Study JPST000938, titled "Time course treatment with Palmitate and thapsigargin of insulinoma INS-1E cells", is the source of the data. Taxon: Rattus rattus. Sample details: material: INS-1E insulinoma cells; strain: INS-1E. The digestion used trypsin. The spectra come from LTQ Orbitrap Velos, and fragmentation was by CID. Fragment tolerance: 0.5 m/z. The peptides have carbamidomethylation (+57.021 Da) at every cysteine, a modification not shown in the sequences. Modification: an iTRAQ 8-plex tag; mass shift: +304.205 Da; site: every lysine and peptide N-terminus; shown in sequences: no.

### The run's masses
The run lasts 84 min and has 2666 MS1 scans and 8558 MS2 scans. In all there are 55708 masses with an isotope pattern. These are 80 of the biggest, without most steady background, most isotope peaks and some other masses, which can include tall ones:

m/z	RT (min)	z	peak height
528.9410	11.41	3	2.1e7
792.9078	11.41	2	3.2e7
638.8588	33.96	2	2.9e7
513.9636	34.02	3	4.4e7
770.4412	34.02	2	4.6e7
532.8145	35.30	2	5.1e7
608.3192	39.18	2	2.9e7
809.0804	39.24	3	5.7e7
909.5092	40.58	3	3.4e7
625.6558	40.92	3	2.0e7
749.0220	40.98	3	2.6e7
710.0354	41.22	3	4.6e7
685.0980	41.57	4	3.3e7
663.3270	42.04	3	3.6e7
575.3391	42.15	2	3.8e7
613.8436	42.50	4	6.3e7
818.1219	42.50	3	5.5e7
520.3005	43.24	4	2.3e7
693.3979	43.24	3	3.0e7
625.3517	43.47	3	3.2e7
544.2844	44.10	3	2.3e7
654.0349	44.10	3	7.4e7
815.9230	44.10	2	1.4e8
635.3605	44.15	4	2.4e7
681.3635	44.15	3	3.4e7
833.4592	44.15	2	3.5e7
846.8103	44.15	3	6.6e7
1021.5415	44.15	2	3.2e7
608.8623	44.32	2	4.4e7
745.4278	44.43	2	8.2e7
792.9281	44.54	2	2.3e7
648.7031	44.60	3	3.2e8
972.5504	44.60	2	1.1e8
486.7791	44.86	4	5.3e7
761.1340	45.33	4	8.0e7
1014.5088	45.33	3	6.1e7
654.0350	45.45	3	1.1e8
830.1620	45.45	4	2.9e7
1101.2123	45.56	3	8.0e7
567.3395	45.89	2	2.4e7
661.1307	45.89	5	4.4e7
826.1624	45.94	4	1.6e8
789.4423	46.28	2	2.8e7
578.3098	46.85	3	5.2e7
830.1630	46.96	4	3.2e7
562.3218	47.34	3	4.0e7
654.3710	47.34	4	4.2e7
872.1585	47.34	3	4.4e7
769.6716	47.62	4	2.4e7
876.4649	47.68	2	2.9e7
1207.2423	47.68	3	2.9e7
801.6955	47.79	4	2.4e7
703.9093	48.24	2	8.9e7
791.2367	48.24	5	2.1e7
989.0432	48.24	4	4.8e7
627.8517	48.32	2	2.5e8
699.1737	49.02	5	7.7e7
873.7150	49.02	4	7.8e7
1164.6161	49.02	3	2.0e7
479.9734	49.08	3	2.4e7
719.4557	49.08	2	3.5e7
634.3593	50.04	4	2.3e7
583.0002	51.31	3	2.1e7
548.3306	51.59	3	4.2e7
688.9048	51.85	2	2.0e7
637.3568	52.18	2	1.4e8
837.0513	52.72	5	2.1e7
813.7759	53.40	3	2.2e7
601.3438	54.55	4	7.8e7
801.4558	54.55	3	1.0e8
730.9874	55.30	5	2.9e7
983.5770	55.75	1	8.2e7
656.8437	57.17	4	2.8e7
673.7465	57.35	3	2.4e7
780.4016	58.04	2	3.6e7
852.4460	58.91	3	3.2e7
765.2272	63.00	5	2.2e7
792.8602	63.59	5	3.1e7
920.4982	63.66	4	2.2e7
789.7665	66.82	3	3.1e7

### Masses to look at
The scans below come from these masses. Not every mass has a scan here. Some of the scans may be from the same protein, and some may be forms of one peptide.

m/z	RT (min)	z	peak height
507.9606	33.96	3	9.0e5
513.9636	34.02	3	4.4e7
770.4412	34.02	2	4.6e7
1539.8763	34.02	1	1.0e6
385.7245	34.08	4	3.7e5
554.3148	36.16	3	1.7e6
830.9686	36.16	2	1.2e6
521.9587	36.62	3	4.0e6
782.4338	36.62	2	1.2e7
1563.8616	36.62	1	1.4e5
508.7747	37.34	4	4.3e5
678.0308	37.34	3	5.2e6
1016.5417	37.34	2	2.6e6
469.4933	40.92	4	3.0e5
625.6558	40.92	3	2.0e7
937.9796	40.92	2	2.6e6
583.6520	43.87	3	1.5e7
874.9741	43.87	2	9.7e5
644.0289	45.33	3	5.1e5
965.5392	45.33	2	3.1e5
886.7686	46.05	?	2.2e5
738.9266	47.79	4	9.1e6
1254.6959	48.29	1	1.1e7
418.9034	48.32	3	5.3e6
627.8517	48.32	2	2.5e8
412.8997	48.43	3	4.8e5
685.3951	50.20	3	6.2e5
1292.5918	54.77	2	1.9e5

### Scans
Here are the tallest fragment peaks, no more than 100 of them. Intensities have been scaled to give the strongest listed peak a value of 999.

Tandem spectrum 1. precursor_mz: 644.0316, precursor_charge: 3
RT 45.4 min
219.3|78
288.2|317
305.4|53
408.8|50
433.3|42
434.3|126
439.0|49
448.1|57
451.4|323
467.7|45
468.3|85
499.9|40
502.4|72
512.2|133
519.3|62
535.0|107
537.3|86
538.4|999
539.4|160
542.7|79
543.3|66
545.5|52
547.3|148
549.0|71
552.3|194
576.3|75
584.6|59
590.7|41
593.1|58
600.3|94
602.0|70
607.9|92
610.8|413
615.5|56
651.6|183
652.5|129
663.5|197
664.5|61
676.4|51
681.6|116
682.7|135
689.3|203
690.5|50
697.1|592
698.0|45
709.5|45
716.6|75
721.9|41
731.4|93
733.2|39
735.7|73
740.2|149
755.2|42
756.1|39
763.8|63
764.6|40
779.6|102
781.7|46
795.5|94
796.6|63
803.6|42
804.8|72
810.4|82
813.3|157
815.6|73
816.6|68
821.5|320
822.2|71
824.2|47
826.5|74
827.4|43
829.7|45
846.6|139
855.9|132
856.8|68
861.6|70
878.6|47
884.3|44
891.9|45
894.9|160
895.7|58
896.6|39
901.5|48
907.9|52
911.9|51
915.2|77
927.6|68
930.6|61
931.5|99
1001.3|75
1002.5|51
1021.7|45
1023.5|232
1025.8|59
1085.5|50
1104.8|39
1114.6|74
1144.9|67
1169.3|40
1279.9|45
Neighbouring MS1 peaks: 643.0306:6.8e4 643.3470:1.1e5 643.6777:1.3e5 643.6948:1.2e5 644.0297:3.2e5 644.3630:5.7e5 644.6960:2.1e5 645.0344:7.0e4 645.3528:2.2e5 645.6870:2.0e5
Peak assignments: 451.4 y(1) +K, 538.4 y(2) +S, 651.6 y(3) +I, 779.6 y(4) +Q, 434.3 b(1) +E, 547.3 b(2) +I, 795.5 b(4) +TM[Oxidation], 1023.5 b(6) +VE, 512.2 b(6)++, 697.1 b(9)++ +QQI, 731.4 b(10)-H2O++, 740.2 y(10)-H2O++ or b(10)++, 539.4 y(2) M+1, 796.6 b(4) M+1
Best candidate: EITM[Oxidation]VEQQISK (0.99)
Protein: Nuclear receptor co-repressor 2 (Ncor2, A0A0G2JU91, Rattus norvegicus)

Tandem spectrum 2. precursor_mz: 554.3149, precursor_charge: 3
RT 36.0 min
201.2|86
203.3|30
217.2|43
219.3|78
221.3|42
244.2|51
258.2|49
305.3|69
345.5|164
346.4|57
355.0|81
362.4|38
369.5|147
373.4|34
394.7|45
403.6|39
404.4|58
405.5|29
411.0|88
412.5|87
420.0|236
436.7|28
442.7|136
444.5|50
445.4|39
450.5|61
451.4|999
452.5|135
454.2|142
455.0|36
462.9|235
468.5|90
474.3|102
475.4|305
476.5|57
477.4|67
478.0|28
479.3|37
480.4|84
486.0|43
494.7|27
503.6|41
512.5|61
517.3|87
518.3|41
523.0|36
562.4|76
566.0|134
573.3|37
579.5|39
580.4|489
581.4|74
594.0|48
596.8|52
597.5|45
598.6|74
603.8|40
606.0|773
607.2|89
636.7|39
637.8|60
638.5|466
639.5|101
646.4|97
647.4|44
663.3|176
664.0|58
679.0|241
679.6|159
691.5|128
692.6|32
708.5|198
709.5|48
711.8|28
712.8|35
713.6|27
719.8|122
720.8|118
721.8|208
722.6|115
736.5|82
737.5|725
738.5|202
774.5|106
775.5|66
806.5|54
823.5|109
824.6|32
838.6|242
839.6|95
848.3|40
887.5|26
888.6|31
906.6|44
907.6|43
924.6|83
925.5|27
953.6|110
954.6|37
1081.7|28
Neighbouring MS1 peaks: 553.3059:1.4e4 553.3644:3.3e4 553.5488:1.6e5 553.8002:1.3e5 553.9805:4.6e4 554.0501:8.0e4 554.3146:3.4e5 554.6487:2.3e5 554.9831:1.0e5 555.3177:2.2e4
Peak assignments: 451.4 y(1) +K, 580.4 y(2) +E, 708.5 y(3) +Q, 355.0 y(3)++, 823.5 y(4) +D, 412.5 y(4)++, 924.6 y(5) +T, 462.9 y(5)++, 512.5 y(6)++ +V, 594.0 y(7)++ +Y, 362.4 b(1) +G, 475.4 b(2) +L, 638.5 b(3) +Y, 737.5 b(4) +V, 369.5 b(4)++, 838.6 b(5) +T, 420.0 b(5)++, 953.6 b(6) +D, 477.4 b(6)++, 1081.7 b(7) +Q, 606.0 b(8)++ +E, 562.4 y(2)-H2O, 691.5 y(3)-NH3, 411.0 b(5)-H2O++, 468.5 b(6)-H2O++, 452.5 y(1) M+1, 476.5 b(2) M+1, 581.4 y(2) M+1, 639.5 b(3) M+1, 692.6 y(3)-NH3 M+1, 709.5 y(3) M+1, 738.5 b(4) M+1, 824.6 y(4) M+1, 839.6 b(5) M+1, 925.5 y(5) M+1, 954.6 b(6) M+1
Best candidate: GLYVTDQEK (0.99)
Protein: Calmodulin-regulated spectrin-associated protein 2 (Camsap2, D4AEC2, Rattus norvegicus)

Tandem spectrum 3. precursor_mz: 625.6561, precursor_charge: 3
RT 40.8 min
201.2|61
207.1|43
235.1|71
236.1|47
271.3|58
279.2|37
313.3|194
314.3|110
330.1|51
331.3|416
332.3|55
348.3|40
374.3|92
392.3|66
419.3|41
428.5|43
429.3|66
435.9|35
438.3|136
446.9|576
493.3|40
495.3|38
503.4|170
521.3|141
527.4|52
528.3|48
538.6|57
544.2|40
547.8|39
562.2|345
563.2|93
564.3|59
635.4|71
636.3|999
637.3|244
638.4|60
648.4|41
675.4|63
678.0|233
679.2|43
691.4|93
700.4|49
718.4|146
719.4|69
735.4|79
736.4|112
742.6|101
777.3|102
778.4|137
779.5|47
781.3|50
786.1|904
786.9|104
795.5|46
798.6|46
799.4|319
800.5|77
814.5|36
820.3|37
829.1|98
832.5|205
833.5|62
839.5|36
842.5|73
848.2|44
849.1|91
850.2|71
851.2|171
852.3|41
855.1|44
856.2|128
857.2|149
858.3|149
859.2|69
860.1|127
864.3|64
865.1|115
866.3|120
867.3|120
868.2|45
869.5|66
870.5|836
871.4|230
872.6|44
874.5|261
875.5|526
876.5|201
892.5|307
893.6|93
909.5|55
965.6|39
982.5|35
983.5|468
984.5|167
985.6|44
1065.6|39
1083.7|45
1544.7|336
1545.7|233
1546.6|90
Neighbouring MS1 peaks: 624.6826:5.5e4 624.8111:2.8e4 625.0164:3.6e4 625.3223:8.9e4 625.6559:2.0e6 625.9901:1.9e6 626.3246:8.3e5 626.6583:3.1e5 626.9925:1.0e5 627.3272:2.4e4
Peak assignments: 331.3 y(2) +RR, 795.5 y(6), 892.5 y(7) +P, 446.9 y(7)++, 678.0 y(11)++, 742.6 y(12)++ +E, 392.3 b(1) +S, 521.3 b(2) +E, 636.3 b(3) +D, 799.4 b(4) +Y, 870.5 b(5) +A, 983.5 b(6) +L, 1544.7 b(11), 851.2 b(12)++ +R, 313.3 y(2)-H2O, 429.3 y(3)-NH3, 527.4 y(4)-H2O, 691.4 y(5)-NH3, 778.4 y(6)-NH3, 874.5 y(7)-H2O, 875.5 y(7)-NH3, 781.3 b(4)-H2O, 493.3 a(2), 503.4 y(8)++ or b(2)-H2O, 637.3 b(3) M+1, 779.5 y(6)-NH3 M+1, 800.5 b(4) M+1, 871.4 b(5) M+1, 876.5 y(7)-NH3 M+1, 893.6 y(7) M+1, 984.5 b(6) M+1, 1545.7 b(11) M+1
Best candidate: SEDYALPSYVDRR (0.99)
Protein: Cytochrome c oxidase subunit 4 isoform 1, mitochondrial (Cox4i1, P10888, Rattus norvegicus)

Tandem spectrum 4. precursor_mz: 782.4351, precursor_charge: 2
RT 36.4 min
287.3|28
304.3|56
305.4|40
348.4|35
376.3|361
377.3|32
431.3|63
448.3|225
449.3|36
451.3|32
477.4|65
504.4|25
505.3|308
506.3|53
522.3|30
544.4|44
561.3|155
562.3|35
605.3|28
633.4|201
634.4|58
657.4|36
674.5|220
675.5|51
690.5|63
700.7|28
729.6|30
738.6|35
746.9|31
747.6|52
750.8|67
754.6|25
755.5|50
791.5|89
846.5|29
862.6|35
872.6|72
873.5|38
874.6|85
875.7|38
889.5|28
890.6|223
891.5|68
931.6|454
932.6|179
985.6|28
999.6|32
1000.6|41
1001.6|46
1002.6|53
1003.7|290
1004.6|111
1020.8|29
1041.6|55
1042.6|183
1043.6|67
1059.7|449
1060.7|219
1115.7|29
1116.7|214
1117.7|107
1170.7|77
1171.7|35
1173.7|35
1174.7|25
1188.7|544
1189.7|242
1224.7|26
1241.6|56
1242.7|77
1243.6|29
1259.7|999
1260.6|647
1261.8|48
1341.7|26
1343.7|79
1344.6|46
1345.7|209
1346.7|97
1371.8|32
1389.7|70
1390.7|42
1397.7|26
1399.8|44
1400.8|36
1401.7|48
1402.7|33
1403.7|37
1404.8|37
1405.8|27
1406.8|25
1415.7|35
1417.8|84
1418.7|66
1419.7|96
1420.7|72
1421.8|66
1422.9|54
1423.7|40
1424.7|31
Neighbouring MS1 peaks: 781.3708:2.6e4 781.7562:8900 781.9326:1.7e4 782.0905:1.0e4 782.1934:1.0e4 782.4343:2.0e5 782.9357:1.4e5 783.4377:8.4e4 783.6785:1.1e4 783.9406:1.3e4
Peak assignments: 304.3 y(2) +ER, 448.3 y(4) +GS, 561.3 y(5) +I, 674.5 y(6) +L, 874.6 y(8) +TV, 931.6 y(9) +G, 1059.7 y(10) +Q, 1188.7 y(11) +E, 376.3 b(1) +A, 505.3 b(2) +E, 633.4 b(3) +Q, 690.5 b(4) +G, 791.5 b(5) +T, 890.6 b(6) +V, 1003.7 b(7) +L, 1116.7 b(8) +I, 1173.7 b(9) +G, 1389.7 b(11) +SE, 287.3 y(2)-NH3, 431.3 y(4)-NH3, 544.4 y(5)-NH3, 657.4 y(6)-NH3, 755.5 y(7)-H2O, 1041.6 y(10)-H2O, 1042.6 y(10)-NH3, 1170.7 y(11)-H2O, 872.6 b(6)-H2O, 985.6 b(7)-H2O, 1242.7 b(10)-H2O, 1371.8 b(11)-H2O, 348.4 a(1), 477.4 a(2), 605.3 a(3), 862.6 a(6), 377.3 b(1) M+1, 449.3 y(4) M+1, 506.3 b(2) M+1, 562.3 y(5) M+1, 634.4 b(3) M+1, 675.5 y(6) M+1, 875.7 y(8) M+1, 891.5 b(6) M+1, 932.6 y(9) M+1, 1004.6 b(7) M+1, 1043.6 y(10)-NH3 M+1, 1060.7 y(10) M+1, 1117.7 b(8) M+1, 1174.7 b(9) M+1, 1189.7 y(11) M+1, 1243.6 b(10)-H2O M+1, 1390.7 b(11) M+1
Best candidate: AEQGTVLIGSER (0.99)
Protein: Elongator complex protein 1 (Elp1, Q8VHU4, Rattus norvegicus)

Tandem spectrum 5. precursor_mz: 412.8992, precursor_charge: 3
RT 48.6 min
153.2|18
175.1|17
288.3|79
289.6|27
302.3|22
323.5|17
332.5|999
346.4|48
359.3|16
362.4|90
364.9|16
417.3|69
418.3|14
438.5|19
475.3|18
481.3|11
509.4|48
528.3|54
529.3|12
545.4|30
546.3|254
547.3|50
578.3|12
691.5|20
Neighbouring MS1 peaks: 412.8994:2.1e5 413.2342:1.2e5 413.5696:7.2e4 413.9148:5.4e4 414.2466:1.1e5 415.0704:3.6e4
Peak assignments: 288.3 y(2) +LR, 417.3 y(3) +E, 546.3 y(4) +E, 362.4 b(1) +G, 509.4 b(2) +F, 691.5 b(4) +S[Dehydrated]L, 346.4 b(4)++, 528.3 y(4)-H2O, 418.3 y(3) M+1, 529.3 y(4)-H2O M+1, 547.3 y(4) M+1
Best candidate: GFS[Dehydrated]LEELR (0.90)
Protein: Large ribosomal subunit protein eL13 (Rpl13, P41123, Rattus norvegicus)

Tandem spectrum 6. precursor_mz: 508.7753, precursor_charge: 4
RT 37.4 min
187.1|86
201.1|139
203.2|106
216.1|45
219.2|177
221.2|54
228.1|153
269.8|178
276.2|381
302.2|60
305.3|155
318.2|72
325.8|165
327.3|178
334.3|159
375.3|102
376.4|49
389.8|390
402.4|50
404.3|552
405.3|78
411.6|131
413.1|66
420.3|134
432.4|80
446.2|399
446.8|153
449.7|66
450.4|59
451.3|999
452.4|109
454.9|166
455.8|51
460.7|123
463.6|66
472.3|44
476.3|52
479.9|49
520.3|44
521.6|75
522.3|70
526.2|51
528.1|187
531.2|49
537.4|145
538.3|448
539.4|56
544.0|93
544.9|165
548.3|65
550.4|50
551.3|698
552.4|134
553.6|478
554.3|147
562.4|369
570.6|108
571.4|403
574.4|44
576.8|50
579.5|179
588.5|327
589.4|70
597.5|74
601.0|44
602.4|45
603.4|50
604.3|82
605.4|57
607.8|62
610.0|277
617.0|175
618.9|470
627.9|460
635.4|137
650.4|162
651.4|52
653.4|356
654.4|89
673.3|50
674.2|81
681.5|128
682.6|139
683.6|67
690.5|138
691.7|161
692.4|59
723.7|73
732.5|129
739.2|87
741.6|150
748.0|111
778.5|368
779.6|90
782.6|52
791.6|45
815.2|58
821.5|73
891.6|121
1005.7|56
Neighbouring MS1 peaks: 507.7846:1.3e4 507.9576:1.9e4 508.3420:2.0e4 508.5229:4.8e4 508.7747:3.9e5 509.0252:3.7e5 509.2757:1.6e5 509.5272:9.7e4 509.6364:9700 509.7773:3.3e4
Peak assignments: 451.3 y(1) +K, 538.3 y(2) +S, 269.8 y(2)++, 653.4 y(3) +D, 327.3 y(3)++, 420.3 y(5)++ +GE, 571.4 y(8)++ +NTS, 627.9 y(9)++ +I, 741.6 y(11)++ +VQ, 815.2 y(12)++ +M[Oxidation], 404.3 b(1) +V, 551.3 b(2) +M[Oxidation], 650.4 b(3) +V, 778.5 b(4) +Q, 891.6 b(5) +I, 1005.7 b(6) +N, 553.6 b(7)++ +T, 597.5 b(8)++ +S, 690.5 b(10)++ +GE, 748.0 b(11)++ +D, 791.6 b(12)++ +S, 520.3 y(2)-H2O, 635.4 y(3)-H2O, 821.5 y(5)-H2O, 732.5 y(11)-H2O++, 544.9 b(7)-H2O++, 588.5 b(8)-H2O++, 617.0 b(9)-H2O++, 681.5 b(10)-H2O++, 405.3 b(1) M+1, 452.4 y(1) M+1, 539.4 y(2) M+1, 552.4 b(2) M+1, 651.4 b(3) M+1, 654.4 y(3) M+1, 779.6 b(4) M+1
Best candidate: VM[Oxidation]VQINTSGEDSK (0.99)
Protein: Pyridoxal phosphate homeostasis protein (Plpbp, A0ABK0LN13, Rattus norvegicus)

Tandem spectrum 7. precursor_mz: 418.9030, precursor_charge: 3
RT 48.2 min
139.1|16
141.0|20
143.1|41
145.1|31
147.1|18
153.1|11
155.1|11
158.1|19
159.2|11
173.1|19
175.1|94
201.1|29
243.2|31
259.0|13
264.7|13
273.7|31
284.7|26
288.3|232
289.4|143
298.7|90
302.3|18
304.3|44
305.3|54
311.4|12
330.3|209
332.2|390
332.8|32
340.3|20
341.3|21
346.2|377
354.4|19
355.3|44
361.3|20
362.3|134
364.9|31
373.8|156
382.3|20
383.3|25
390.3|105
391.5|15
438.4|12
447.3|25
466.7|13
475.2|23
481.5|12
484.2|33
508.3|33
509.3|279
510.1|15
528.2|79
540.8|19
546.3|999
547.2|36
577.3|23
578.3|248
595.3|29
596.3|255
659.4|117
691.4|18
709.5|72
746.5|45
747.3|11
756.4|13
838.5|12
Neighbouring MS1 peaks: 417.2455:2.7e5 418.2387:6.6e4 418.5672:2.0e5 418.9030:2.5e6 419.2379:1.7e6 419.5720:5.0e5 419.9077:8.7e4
Compared with scan 5, the neutral mass is about 18.01 Da heavier. Shared peaks include that scan's b(1), b(2), y(2) and y(4). Shifted by that mass, divided by the ion's charge: that scan's b(4) to 709.5, b(4)++ to 355.3.
Peak assignments: 175.1 y(1) +R, 288.3 y(2) +L, 546.3 y(4) +EE, 273.7 y(4)++, 659.4 y(5) +L, 330.3 y(5)++, 746.5 y(6) +S, 373.8 y(6)++, 447.3 y(7)++ +F, 362.3 b(1) +G, 509.3 b(2) +F, 596.3 b(3) +S, 298.7 b(3)++, 709.5 b(4) +L, 355.3 b(4)++, 484.2 b(6)++ +EE, 578.3 b(3)-H2O, 346.2 b(4)-H2O++, 510.1 b(2) M+1, 547.2 y(4) M+1
Best candidate: GFSLEELR (0.99)
Protein: Large ribosomal subunit protein eL13 (Rpl13, P41123, Rattus norvegicus)

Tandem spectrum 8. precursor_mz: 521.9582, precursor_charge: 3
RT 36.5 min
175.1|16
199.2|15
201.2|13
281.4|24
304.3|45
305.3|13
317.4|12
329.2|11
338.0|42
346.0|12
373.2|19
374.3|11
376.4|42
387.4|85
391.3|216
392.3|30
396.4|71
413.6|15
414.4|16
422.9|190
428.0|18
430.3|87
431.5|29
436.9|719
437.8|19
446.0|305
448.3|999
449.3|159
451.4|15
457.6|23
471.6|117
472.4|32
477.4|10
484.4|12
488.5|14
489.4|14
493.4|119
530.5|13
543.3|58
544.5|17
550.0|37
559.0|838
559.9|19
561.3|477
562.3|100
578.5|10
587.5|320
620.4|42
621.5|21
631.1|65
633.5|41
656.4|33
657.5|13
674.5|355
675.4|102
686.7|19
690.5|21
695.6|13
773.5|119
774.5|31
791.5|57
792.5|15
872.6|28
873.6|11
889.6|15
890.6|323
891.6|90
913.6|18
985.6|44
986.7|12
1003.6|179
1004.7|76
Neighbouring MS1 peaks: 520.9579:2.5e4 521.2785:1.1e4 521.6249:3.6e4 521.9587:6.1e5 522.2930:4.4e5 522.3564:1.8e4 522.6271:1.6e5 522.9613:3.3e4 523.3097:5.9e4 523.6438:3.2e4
Same neutral mass as scan 4, in a different charge state and at about the same time. Shared peaks include scan 4's b(4), b(5), b(6), b(7), y(2), y(4), y(5) and y(6).
Peak assignments: 304.3 y(2) +ER, 391.3 y(3) +S, 448.3 y(4) +G, 561.3 y(5) +I, 281.4 y(5)++, 674.5 y(6) +L, 338.0 y(6)++, 387.4 y(7)++ +V, 376.4 b(1) +A, 633.5 b(3) +EQ, 690.5 b(4) +G, 791.5 b(5) +T, 890.6 b(6) +V, 446.0 b(6)++, 1003.6 b(7) +L, 559.0 b(8)++ +I, 587.5 b(9)++ +G, 631.1 b(10)++ +S, 430.3 y(4)-H2O, 543.3 y(5)-H2O, 656.4 y(6)-H2O, 872.6 b(6)-H2O, 436.9 b(6)-H2O++, 985.6 b(7)-H2O, 493.4 b(7)-H2O++, 550.0 b(8)-H2O++, 773.5 y(7) or b(5)-H2O, 392.3 y(3) M+1, 431.5 y(4)-H2O M+1, 449.3 y(4) M+1, 562.3 y(5) M+1, 657.5 y(6)-H2O M+1, 675.4 y(6) M+1, 792.5 b(5) M+1, 873.6 b(6)-H2O M+1, 891.6 b(6) M+1, 986.7 b(7)-H2O M+1, 1004.7 b(7) M+1
Best candidate: AEQGTVLIGSER (0.99)
Protein: Elongator complex protein 1 (Elp1, Q8VHU4, Rattus norvegicus)

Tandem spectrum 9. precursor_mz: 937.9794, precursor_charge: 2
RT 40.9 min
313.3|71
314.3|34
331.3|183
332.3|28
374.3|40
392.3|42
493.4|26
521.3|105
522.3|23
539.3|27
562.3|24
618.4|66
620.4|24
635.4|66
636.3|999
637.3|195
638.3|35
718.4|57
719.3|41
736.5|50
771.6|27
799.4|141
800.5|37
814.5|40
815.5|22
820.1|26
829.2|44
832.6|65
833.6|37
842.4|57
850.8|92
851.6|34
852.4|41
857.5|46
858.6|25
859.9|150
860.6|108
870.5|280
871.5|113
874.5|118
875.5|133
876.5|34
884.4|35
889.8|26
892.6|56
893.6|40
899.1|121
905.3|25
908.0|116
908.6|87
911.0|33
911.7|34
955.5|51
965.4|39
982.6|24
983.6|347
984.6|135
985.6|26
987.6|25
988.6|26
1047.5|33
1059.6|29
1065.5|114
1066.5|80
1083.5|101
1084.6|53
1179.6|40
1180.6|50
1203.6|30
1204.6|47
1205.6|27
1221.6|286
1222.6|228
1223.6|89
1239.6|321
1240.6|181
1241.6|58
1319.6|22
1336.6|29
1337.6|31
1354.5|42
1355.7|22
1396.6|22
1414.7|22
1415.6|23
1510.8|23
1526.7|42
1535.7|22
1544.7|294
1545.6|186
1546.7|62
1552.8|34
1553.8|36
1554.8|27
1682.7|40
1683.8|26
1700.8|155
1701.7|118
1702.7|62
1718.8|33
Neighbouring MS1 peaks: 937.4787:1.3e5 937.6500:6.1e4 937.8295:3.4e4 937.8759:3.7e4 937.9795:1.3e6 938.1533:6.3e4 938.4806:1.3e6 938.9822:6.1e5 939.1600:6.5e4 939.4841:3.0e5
Same neutral mass as scan 3, in a different charge state and at about the same time. Shared peaks include scan 3's b(2), b(3), b(4), b(5), b(6), b(11), y(2) and y(7).
Peak assignments: 331.3 y(2) +RR, 892.6 y(7), 1239.6 y(10) +YAL, 620.4 y(10)++, 392.3 b(1) +S, 521.3 b(2) +E, 636.3 b(3) +D, 799.4 b(4) +Y, 870.5 b(5) +A, 983.6 b(6) +L, 1544.7 b(11), 1700.8 b(12) +R, 313.3 y(2)-H2O, 874.5 y(7)-H2O, 875.5 y(7)-NH3, 987.6 y(8)-H2O, 988.6 y(8)-NH3, 1059.6 y(9)-NH3, 1221.6 y(10)-H2O, 1336.6 y(11)-H2O, 1337.6 y(11)-NH3, 618.4 b(3)-H2O, 852.4 b(5)-H2O, 1526.7 b(11)-H2O, 493.4 a(2), 955.5 a(6), 522.3 b(2) M+1, 637.3 b(3) M+1, 800.5 b(4) M+1, 871.5 b(5) M+1, 876.5 y(7)-NH3 M+1, 893.6 y(7) M+1, 984.6 b(6) M+1, 1240.6 y(10) M+1, 1545.6 b(11) M+1, 1701.7 b(12) M+1
Best candidate: SEDYALPSYVDRR (0.99)
Protein: Cytochrome c oxidase subunit 4 isoform 1, mitochondrial (Cox4i1, P10888, Rattus norvegicus)

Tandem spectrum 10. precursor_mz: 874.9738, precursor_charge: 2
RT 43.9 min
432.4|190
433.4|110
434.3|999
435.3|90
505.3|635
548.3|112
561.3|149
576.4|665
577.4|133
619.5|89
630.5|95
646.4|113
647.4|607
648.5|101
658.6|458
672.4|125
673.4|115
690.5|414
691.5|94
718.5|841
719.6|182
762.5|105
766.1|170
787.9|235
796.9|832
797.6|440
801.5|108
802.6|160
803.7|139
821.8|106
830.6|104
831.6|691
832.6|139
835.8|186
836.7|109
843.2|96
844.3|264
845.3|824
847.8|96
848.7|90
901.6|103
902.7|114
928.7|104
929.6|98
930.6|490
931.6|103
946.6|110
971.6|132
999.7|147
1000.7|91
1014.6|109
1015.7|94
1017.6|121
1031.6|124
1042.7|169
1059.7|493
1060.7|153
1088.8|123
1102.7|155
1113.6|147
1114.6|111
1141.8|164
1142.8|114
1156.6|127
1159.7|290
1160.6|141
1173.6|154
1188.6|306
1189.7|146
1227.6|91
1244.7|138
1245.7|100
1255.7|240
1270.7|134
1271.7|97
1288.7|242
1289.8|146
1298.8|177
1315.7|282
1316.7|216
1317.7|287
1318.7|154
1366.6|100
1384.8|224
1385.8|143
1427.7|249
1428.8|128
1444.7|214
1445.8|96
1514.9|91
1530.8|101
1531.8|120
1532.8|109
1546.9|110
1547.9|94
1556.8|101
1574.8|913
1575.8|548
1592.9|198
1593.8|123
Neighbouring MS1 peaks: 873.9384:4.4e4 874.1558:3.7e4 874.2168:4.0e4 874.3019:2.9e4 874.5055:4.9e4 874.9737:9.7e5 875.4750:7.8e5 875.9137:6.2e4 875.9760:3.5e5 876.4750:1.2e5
Peak assignments: 432.4 y(3) +TRR, 561.3 y(4) +E, 690.5 y(5) +E, 1031.6 y(8) +LVE, 1102.7 y(9) +A, 1173.6 y(10) +A, 1244.7 y(11) +A, 1315.7 y(12) +A, 658.6 y(12)++, 434.3 b(1) +E, 505.3 b(2) +A, 576.4 b(3) +A, 647.4 b(4) +A, 718.5 b(5) +A, 831.6 b(6) +L, 930.6 b(7) +V, 1059.7 b(8) +E, 1188.6 b(9) +E, 1317.7 b(10) +E, 1574.8 b(12) +TR, 672.4 y(5)-H2O, 801.5 y(6)-H2O, 1014.6 y(8)-NH3, 1156.6 y(10)-NH3, 1556.8 b(12)-H2O, 619.5 a(4), 435.3 b(1) M+1, 577.4 b(3) M+1, 648.5 b(4) M+1, 691.5 y(5) M+1, 719.6 b(5) M+1, 832.6 b(6) M+1, 931.6 b(7) M+1, 1060.7 b(8) M+1, 1189.7 b(9) M+1, 1245.7 y(11) M+1, 1316.7 y(12) M+1, 1318.7 b(10) M+1, 1575.8 b(12) M+1
Best candidate: EAAAALVEEETRR (0.99)
Protein: Pre-mRNA-splicing factor SPF27 (Bcas2, F7F5E6, Rattus norvegicus)

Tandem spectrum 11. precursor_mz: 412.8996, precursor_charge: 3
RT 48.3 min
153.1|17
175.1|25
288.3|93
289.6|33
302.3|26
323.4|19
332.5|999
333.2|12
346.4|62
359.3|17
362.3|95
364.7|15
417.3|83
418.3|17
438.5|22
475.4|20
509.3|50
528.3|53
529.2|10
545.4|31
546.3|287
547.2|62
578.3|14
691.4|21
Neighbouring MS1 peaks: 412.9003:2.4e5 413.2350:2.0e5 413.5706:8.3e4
Same precursor as scan 5 and at about the same time. Shared peaks include that scan's b(1), b(2), b(4), b(4)++, y(2), y(3) and y(4).
Peak assignments: 175.1 y(1) +R, 288.3 y(2) +L, 417.3 y(3) +E, 546.3 y(4) +E, 438.5 y(7)++ +FS[Dehydrated]L, 362.3 b(1) +G, 509.3 b(2) +F, 691.4 b(4) +S[Dehydrated]L, 346.4 b(4)++, 475.4 b(6)++ +EE, 528.3 y(4)-H2O, 418.3 y(3) M+1, 529.2 y(4)-H2O M+1, 547.2 y(4) M+1
Best candidate: GFS[Dehydrated]LEELR (0.90)
Protein: Large ribosomal subunit protein eL13 (Rpl13, P41123, Rattus norvegicus)

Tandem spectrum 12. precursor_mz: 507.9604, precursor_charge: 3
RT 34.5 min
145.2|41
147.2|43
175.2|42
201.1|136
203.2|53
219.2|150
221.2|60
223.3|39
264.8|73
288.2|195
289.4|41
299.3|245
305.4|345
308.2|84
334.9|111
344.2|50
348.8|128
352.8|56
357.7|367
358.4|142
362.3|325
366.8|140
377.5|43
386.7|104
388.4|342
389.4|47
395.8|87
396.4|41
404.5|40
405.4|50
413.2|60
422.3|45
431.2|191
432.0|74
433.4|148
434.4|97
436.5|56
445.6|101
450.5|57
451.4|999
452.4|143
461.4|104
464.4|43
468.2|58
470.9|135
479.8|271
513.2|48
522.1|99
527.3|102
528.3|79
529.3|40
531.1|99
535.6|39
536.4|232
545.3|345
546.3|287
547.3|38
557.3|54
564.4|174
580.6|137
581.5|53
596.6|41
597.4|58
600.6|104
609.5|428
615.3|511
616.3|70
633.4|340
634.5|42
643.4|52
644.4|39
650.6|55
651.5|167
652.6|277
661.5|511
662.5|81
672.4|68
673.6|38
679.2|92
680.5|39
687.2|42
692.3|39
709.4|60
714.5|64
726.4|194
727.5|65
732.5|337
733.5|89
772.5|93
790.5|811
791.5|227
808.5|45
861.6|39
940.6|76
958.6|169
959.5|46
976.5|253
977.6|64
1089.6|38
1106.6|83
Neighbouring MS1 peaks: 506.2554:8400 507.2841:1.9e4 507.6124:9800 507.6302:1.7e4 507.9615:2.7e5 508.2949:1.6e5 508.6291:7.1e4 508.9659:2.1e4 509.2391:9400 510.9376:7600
Peak assignments: 451.4 y(1) +K, 564.4 y(2) +I, 661.5 y(3) +D[Dehydrated], 790.5 y(4) +E, 395.8 y(4)++, 445.6 y(5)++ +V, 976.5 y(6) +S, 362.3 b(1) +G, 633.4 b(4) +PSS, 732.5 b(5) +V, 366.8 b(5)++, 861.6 b(6) +E, 536.4 b(8)++ +D[Dehydrated]I, 433.4 y(1)-H2O, 772.5 y(4)-H2O, 308.2 b(4)-H2O++, 357.7 b(5)-H2O++, 470.9 b(7)-H2O++, 479.8 b(7)++ or y(6)-H2O++, 958.6 b(7) or y(6)-H2O, 452.4 y(1) M+1, 634.5 b(4) M+1, 662.5 y(3) M+1, 733.5 b(5) M+1, 791.5 y(4) M+1, 977.6 y(6) M+1
Best candidate: GPSSVED[Dehydrated]IK (0.90)
Protein: Nucleophosmin (Npm1, P13084, Rattus norvegicus)

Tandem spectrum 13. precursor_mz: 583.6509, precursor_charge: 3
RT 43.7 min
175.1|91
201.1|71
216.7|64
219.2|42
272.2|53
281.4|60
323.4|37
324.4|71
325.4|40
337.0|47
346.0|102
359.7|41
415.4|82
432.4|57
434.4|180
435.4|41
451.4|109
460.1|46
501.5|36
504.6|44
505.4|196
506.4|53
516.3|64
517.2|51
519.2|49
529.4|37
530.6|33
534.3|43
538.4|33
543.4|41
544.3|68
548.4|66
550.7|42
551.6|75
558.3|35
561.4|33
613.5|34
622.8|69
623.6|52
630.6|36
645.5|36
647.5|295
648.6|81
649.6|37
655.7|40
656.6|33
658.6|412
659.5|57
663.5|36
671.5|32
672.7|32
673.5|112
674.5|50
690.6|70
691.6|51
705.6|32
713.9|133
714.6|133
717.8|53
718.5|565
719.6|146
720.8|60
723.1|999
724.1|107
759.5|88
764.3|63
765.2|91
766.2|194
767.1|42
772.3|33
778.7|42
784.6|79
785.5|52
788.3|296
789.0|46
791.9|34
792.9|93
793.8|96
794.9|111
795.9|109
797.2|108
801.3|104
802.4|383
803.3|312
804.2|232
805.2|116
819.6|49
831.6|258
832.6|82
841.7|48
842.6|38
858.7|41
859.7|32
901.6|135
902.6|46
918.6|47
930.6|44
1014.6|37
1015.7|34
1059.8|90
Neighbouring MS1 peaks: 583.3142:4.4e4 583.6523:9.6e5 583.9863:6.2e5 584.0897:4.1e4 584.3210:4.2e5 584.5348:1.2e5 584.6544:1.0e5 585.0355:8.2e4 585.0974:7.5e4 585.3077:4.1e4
The same neutral mass as scan 10, in a different charge state and at about the same time. Recurring here: that scan's b(4), b(5), b(6), b(7), b(8), y(3), y(4) and y(12)++.
Peak assignments: 175.1 y(1) +R, 432.4 y(3) +TR, 561.4 y(4) +E, 346.0 y(5)++ +E, 819.6 y(6) +E, 918.6 y(7) +V, 516.3 y(8)++ +L, 658.6 y(12)++, 434.4 b(1) +E, 505.4 b(2) +A, 647.5 b(4) +AA, 718.5 b(5) +A, 831.6 b(6) +L, 930.6 b(7) +V, 1059.8 b(8) +E, 788.3 b(12)++, 415.4 y(3)-NH3, 544.3 y(4)-NH3, 673.5 y(5)-NH3, 901.6 y(7)-NH3, 435.4 b(1) M+1, 506.4 b(2) M+1, 648.6 b(4) M+1, 674.5 y(5)-NH3 M+1, 719.6 b(5) M+1, 832.6 b(6) M+1, 902.6 y(7)-NH3 M+1
Best candidate: EAAAALVEEETRR (0.99)
Protein: Pre-mRNA-splicing factor SPF27 (Bcas2, F7F5E6, Rattus norvegicus)

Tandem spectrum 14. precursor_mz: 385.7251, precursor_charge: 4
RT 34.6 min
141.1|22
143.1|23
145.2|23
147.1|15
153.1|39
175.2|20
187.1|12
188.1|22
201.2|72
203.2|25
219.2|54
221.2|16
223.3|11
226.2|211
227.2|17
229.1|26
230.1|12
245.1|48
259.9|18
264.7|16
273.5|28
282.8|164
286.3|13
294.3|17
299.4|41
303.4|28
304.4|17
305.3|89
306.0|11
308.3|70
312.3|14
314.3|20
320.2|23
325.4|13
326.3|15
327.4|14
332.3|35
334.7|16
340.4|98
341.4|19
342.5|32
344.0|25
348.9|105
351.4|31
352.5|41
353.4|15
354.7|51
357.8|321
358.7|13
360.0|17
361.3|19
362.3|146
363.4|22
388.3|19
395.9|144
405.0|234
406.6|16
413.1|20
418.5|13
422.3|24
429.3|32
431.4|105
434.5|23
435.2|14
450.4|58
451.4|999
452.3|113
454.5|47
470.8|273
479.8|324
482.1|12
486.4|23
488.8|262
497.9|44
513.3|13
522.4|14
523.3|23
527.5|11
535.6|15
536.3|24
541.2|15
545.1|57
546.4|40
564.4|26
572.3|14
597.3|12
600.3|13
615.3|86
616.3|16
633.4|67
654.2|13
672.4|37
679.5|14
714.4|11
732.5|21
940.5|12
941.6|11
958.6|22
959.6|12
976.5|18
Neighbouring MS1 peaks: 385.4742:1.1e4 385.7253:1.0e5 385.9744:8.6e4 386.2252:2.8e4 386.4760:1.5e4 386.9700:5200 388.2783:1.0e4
Against scan 12, the neutral mass is about 18.01 Da heavier. The peaks in common include that scan's b(1), b(4), b(5), y(1) and y(2). Moved by the same mass, divided by the ion's charge: scan 12's y(4)++ to 405.0, y(5)++ to 454.5.
Peak assignments: 451.4 y(1) +K, 226.2 y(1)++, 564.4 y(2) +I, 282.8 y(2)++, 340.4 y(3)++ +D, 405.0 y(4)++ +E, 454.5 y(5)++ +V, 497.9 y(6)++ +S, 362.3 b(1) +G, 633.4 b(4) +PSS, 732.5 b(5) +V, 395.9 y(4)-H2O++, 615.3 b(4)-H2O, 357.8 b(5)-H2O++, 479.8 b(7)-H2O++, 431.4 b(6)++ or a(2), 488.8 b(7)++ or y(6)-H2O++, 363.4 b(1) M+1, 452.3 y(1) M+1, 616.3 b(4)-H2O M+1
Best candidate: GPSSVEDIK (0.99)
Protein: Nucleophosmin (Npm1, P13084, Rattus norvegicus)

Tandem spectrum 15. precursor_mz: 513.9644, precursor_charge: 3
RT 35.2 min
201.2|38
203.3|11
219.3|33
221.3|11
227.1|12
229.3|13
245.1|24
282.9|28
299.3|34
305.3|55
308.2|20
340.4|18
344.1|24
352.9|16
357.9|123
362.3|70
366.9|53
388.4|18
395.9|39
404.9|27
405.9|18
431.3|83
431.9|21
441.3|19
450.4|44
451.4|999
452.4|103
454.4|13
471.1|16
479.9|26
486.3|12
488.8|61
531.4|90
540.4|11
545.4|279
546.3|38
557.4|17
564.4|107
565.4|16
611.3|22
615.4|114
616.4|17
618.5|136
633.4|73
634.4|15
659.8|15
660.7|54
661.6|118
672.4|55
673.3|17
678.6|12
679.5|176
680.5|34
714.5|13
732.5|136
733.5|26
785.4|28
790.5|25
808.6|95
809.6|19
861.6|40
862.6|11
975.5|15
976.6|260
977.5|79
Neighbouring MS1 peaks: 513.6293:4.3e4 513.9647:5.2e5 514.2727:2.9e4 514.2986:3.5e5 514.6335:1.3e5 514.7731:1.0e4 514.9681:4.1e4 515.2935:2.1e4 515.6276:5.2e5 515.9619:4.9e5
The same neutral mass as scan 14, in a different charge state. The peaks in common include that scan's b(1), b(4), b(5), y(1), y(2), y(2)++ and y(4)++.
Peak assignments: 451.4 y(1) +K, 564.4 y(2) +I, 282.9 y(2)++, 679.5 y(3) +D, 808.6 y(4) +E, 404.9 y(4)++, 362.3 b(1) +G, 633.4 b(4) +PSS, 732.5 b(5) +V, 366.9 b(5)++, 861.6 b(6) +E, 976.6 b(7) +D, 545.4 b(8)++ +I, 661.6 y(3)-H2O, 790.5 y(4)-H2O, 395.9 y(4)-H2O++, 615.4 b(4)-H2O, 357.9 b(5)-H2O++, 479.9 b(7)-H2O++, 431.3 b(6)++ or a(2), 452.4 y(1) M+1, 565.4 y(2) M+1, 616.4 b(4)-H2O M+1, 634.4 b(4) M+1, 680.5 y(3) M+1, 733.5 b(5) M+1, 809.6 y(4) M+1, 862.6 b(6) M+1, 977.5 b(7) M+1
Best candidate: GPSSVEDIK (0.99)
Protein: Nucleophosmin (Npm1, P13084, Rattus norvegicus)

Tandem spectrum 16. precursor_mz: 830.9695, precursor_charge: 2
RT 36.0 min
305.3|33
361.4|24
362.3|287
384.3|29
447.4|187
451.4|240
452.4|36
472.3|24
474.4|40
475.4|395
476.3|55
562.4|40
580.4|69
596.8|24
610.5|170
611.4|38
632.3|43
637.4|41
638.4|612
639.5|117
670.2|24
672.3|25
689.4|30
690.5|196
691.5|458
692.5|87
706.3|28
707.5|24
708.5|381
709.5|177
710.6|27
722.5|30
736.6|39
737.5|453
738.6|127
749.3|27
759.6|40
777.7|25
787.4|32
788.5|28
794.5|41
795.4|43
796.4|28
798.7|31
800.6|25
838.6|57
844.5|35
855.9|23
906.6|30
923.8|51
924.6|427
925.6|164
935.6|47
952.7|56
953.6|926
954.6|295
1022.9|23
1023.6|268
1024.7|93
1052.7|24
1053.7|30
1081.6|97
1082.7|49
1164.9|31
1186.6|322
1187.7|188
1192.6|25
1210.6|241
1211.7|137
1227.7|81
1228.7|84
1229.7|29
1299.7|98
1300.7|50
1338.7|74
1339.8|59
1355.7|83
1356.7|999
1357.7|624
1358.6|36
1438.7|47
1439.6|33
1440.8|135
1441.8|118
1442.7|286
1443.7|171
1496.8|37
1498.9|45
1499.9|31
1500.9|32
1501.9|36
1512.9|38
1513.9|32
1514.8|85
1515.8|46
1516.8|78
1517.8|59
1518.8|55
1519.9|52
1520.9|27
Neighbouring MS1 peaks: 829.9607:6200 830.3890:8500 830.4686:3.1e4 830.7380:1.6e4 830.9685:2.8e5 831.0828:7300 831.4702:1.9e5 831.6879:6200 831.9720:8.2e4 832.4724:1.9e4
The same neutral mass as scan 2, in a different charge state and at about the same time. Recurring here: that scan's b(4), b(5), b(6), b(7), y(1), y(2), y(3) and y(5).
Peak assignments: 451.4 y(1) +K, 580.4 y(2) +E, 708.5 y(3) +Q, 924.6 y(5) +TD, 1023.6 y(6) +V, 1186.6 y(7) +Y, 1299.7 y(8) +L, 362.3 b(1) +G, 475.4 b(2) +L, 638.4 b(3) +Y, 737.5 b(4) +V, 838.6 b(5) +T, 953.6 b(6) +D, 1081.6 b(7) +Q, 1210.6 b(8) +E, 562.4 y(2)-H2O, 690.5 y(3)-H2O, 691.5 y(3)-NH3, 906.6 y(5)-H2O, 935.6 b(6)-H2O, 1192.6 b(8)-H2O, 447.4 a(2), 610.5 a(3), 452.4 y(1) M+1, 476.3 b(2) M+1, 639.5 b(3) M+1, 692.5 y(3)-NH3 M+1, 709.5 y(3) M+1, 738.6 b(4) M+1, 925.6 y(5) M+1, 954.6 b(6) M+1, 1024.7 y(6) M+1, 1082.7 b(7) M+1, 1187.7 y(7) M+1, 1211.7 b(8) M+1, 1300.7 y(8) M+1
Best candidate: GLYVTDQEK (0.99)
Protein: Calmodulin-regulated spectrin-associated protein 2 (Camsap2, D4AEC2, Rattus norvegicus)

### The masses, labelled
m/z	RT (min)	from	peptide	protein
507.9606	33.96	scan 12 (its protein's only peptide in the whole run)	GPSSVED[Dehydrated]IK	Npm1 (rests on one peptide)
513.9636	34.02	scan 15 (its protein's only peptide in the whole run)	GPSSVEDIK	Npm1 (rests on one peptide)
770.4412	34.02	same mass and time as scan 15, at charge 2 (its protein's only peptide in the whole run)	GPSSVEDIK	Npm1 (rests on one peptide)
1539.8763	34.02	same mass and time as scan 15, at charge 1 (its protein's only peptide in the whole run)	GPSSVEDIK	Npm1 (rests on one peptide)
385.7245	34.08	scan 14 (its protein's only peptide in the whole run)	GPSSVEDIK	Npm1 (rests on one peptide)
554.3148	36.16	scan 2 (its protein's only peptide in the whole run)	GLYVTDQEK	Camsap2 (rests on one peptide)
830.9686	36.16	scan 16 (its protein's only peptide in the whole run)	GLYVTDQEK	Camsap2 (rests on one peptide)
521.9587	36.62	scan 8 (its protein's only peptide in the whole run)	AEQGTVLIGSER	Elp1 (rests on one peptide)
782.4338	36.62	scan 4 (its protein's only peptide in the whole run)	AEQGTVLIGSER	Elp1 (rests on one peptide)
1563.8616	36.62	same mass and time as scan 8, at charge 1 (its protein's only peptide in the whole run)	AEQGTVLIGSER	Elp1 (rests on one peptide)
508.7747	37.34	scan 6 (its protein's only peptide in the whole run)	VM[Oxidation]VQINTSGEDSK	Plpbp (rests on one peptide)
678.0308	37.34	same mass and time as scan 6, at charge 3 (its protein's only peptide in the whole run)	VM[Oxidation]VQINTSGEDSK	Plpbp (rests on one peptide)
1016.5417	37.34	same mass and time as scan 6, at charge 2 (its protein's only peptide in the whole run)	VM[Oxidation]VQINTSGEDSK	Plpbp (rests on one peptide)
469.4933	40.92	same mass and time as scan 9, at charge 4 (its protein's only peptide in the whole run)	SEDYALPSYVDRR	Cox4i1 (rests on one peptide)
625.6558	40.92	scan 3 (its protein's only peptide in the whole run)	SEDYALPSYVDRR	Cox4i1 (rests on one peptide)
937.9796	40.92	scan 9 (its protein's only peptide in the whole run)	SEDYALPSYVDRR	Cox4i1 (rests on one peptide)
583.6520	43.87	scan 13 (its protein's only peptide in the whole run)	EAAAALVEEETRR	Bcas2 (rests on one peptide)
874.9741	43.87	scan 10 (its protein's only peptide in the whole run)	EAAAALVEEETRR	Bcas2 (rests on one peptide)
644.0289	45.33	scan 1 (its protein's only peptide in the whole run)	EITM[Oxidation]VEQQISK	Ncor2 (rests on one peptide)
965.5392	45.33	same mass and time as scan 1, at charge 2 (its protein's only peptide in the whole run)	EITM[Oxidation]VEQQISK	Ncor2 (rests on one peptide)
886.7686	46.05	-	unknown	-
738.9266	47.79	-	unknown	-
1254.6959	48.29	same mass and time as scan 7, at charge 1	GFSLEELR	Rpl13
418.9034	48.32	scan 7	GFSLEELR	Rpl13
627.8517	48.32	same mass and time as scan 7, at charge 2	GFSLEELR	Rpl13
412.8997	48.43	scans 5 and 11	GFS[Dehydrated]LEELR	Rpl13
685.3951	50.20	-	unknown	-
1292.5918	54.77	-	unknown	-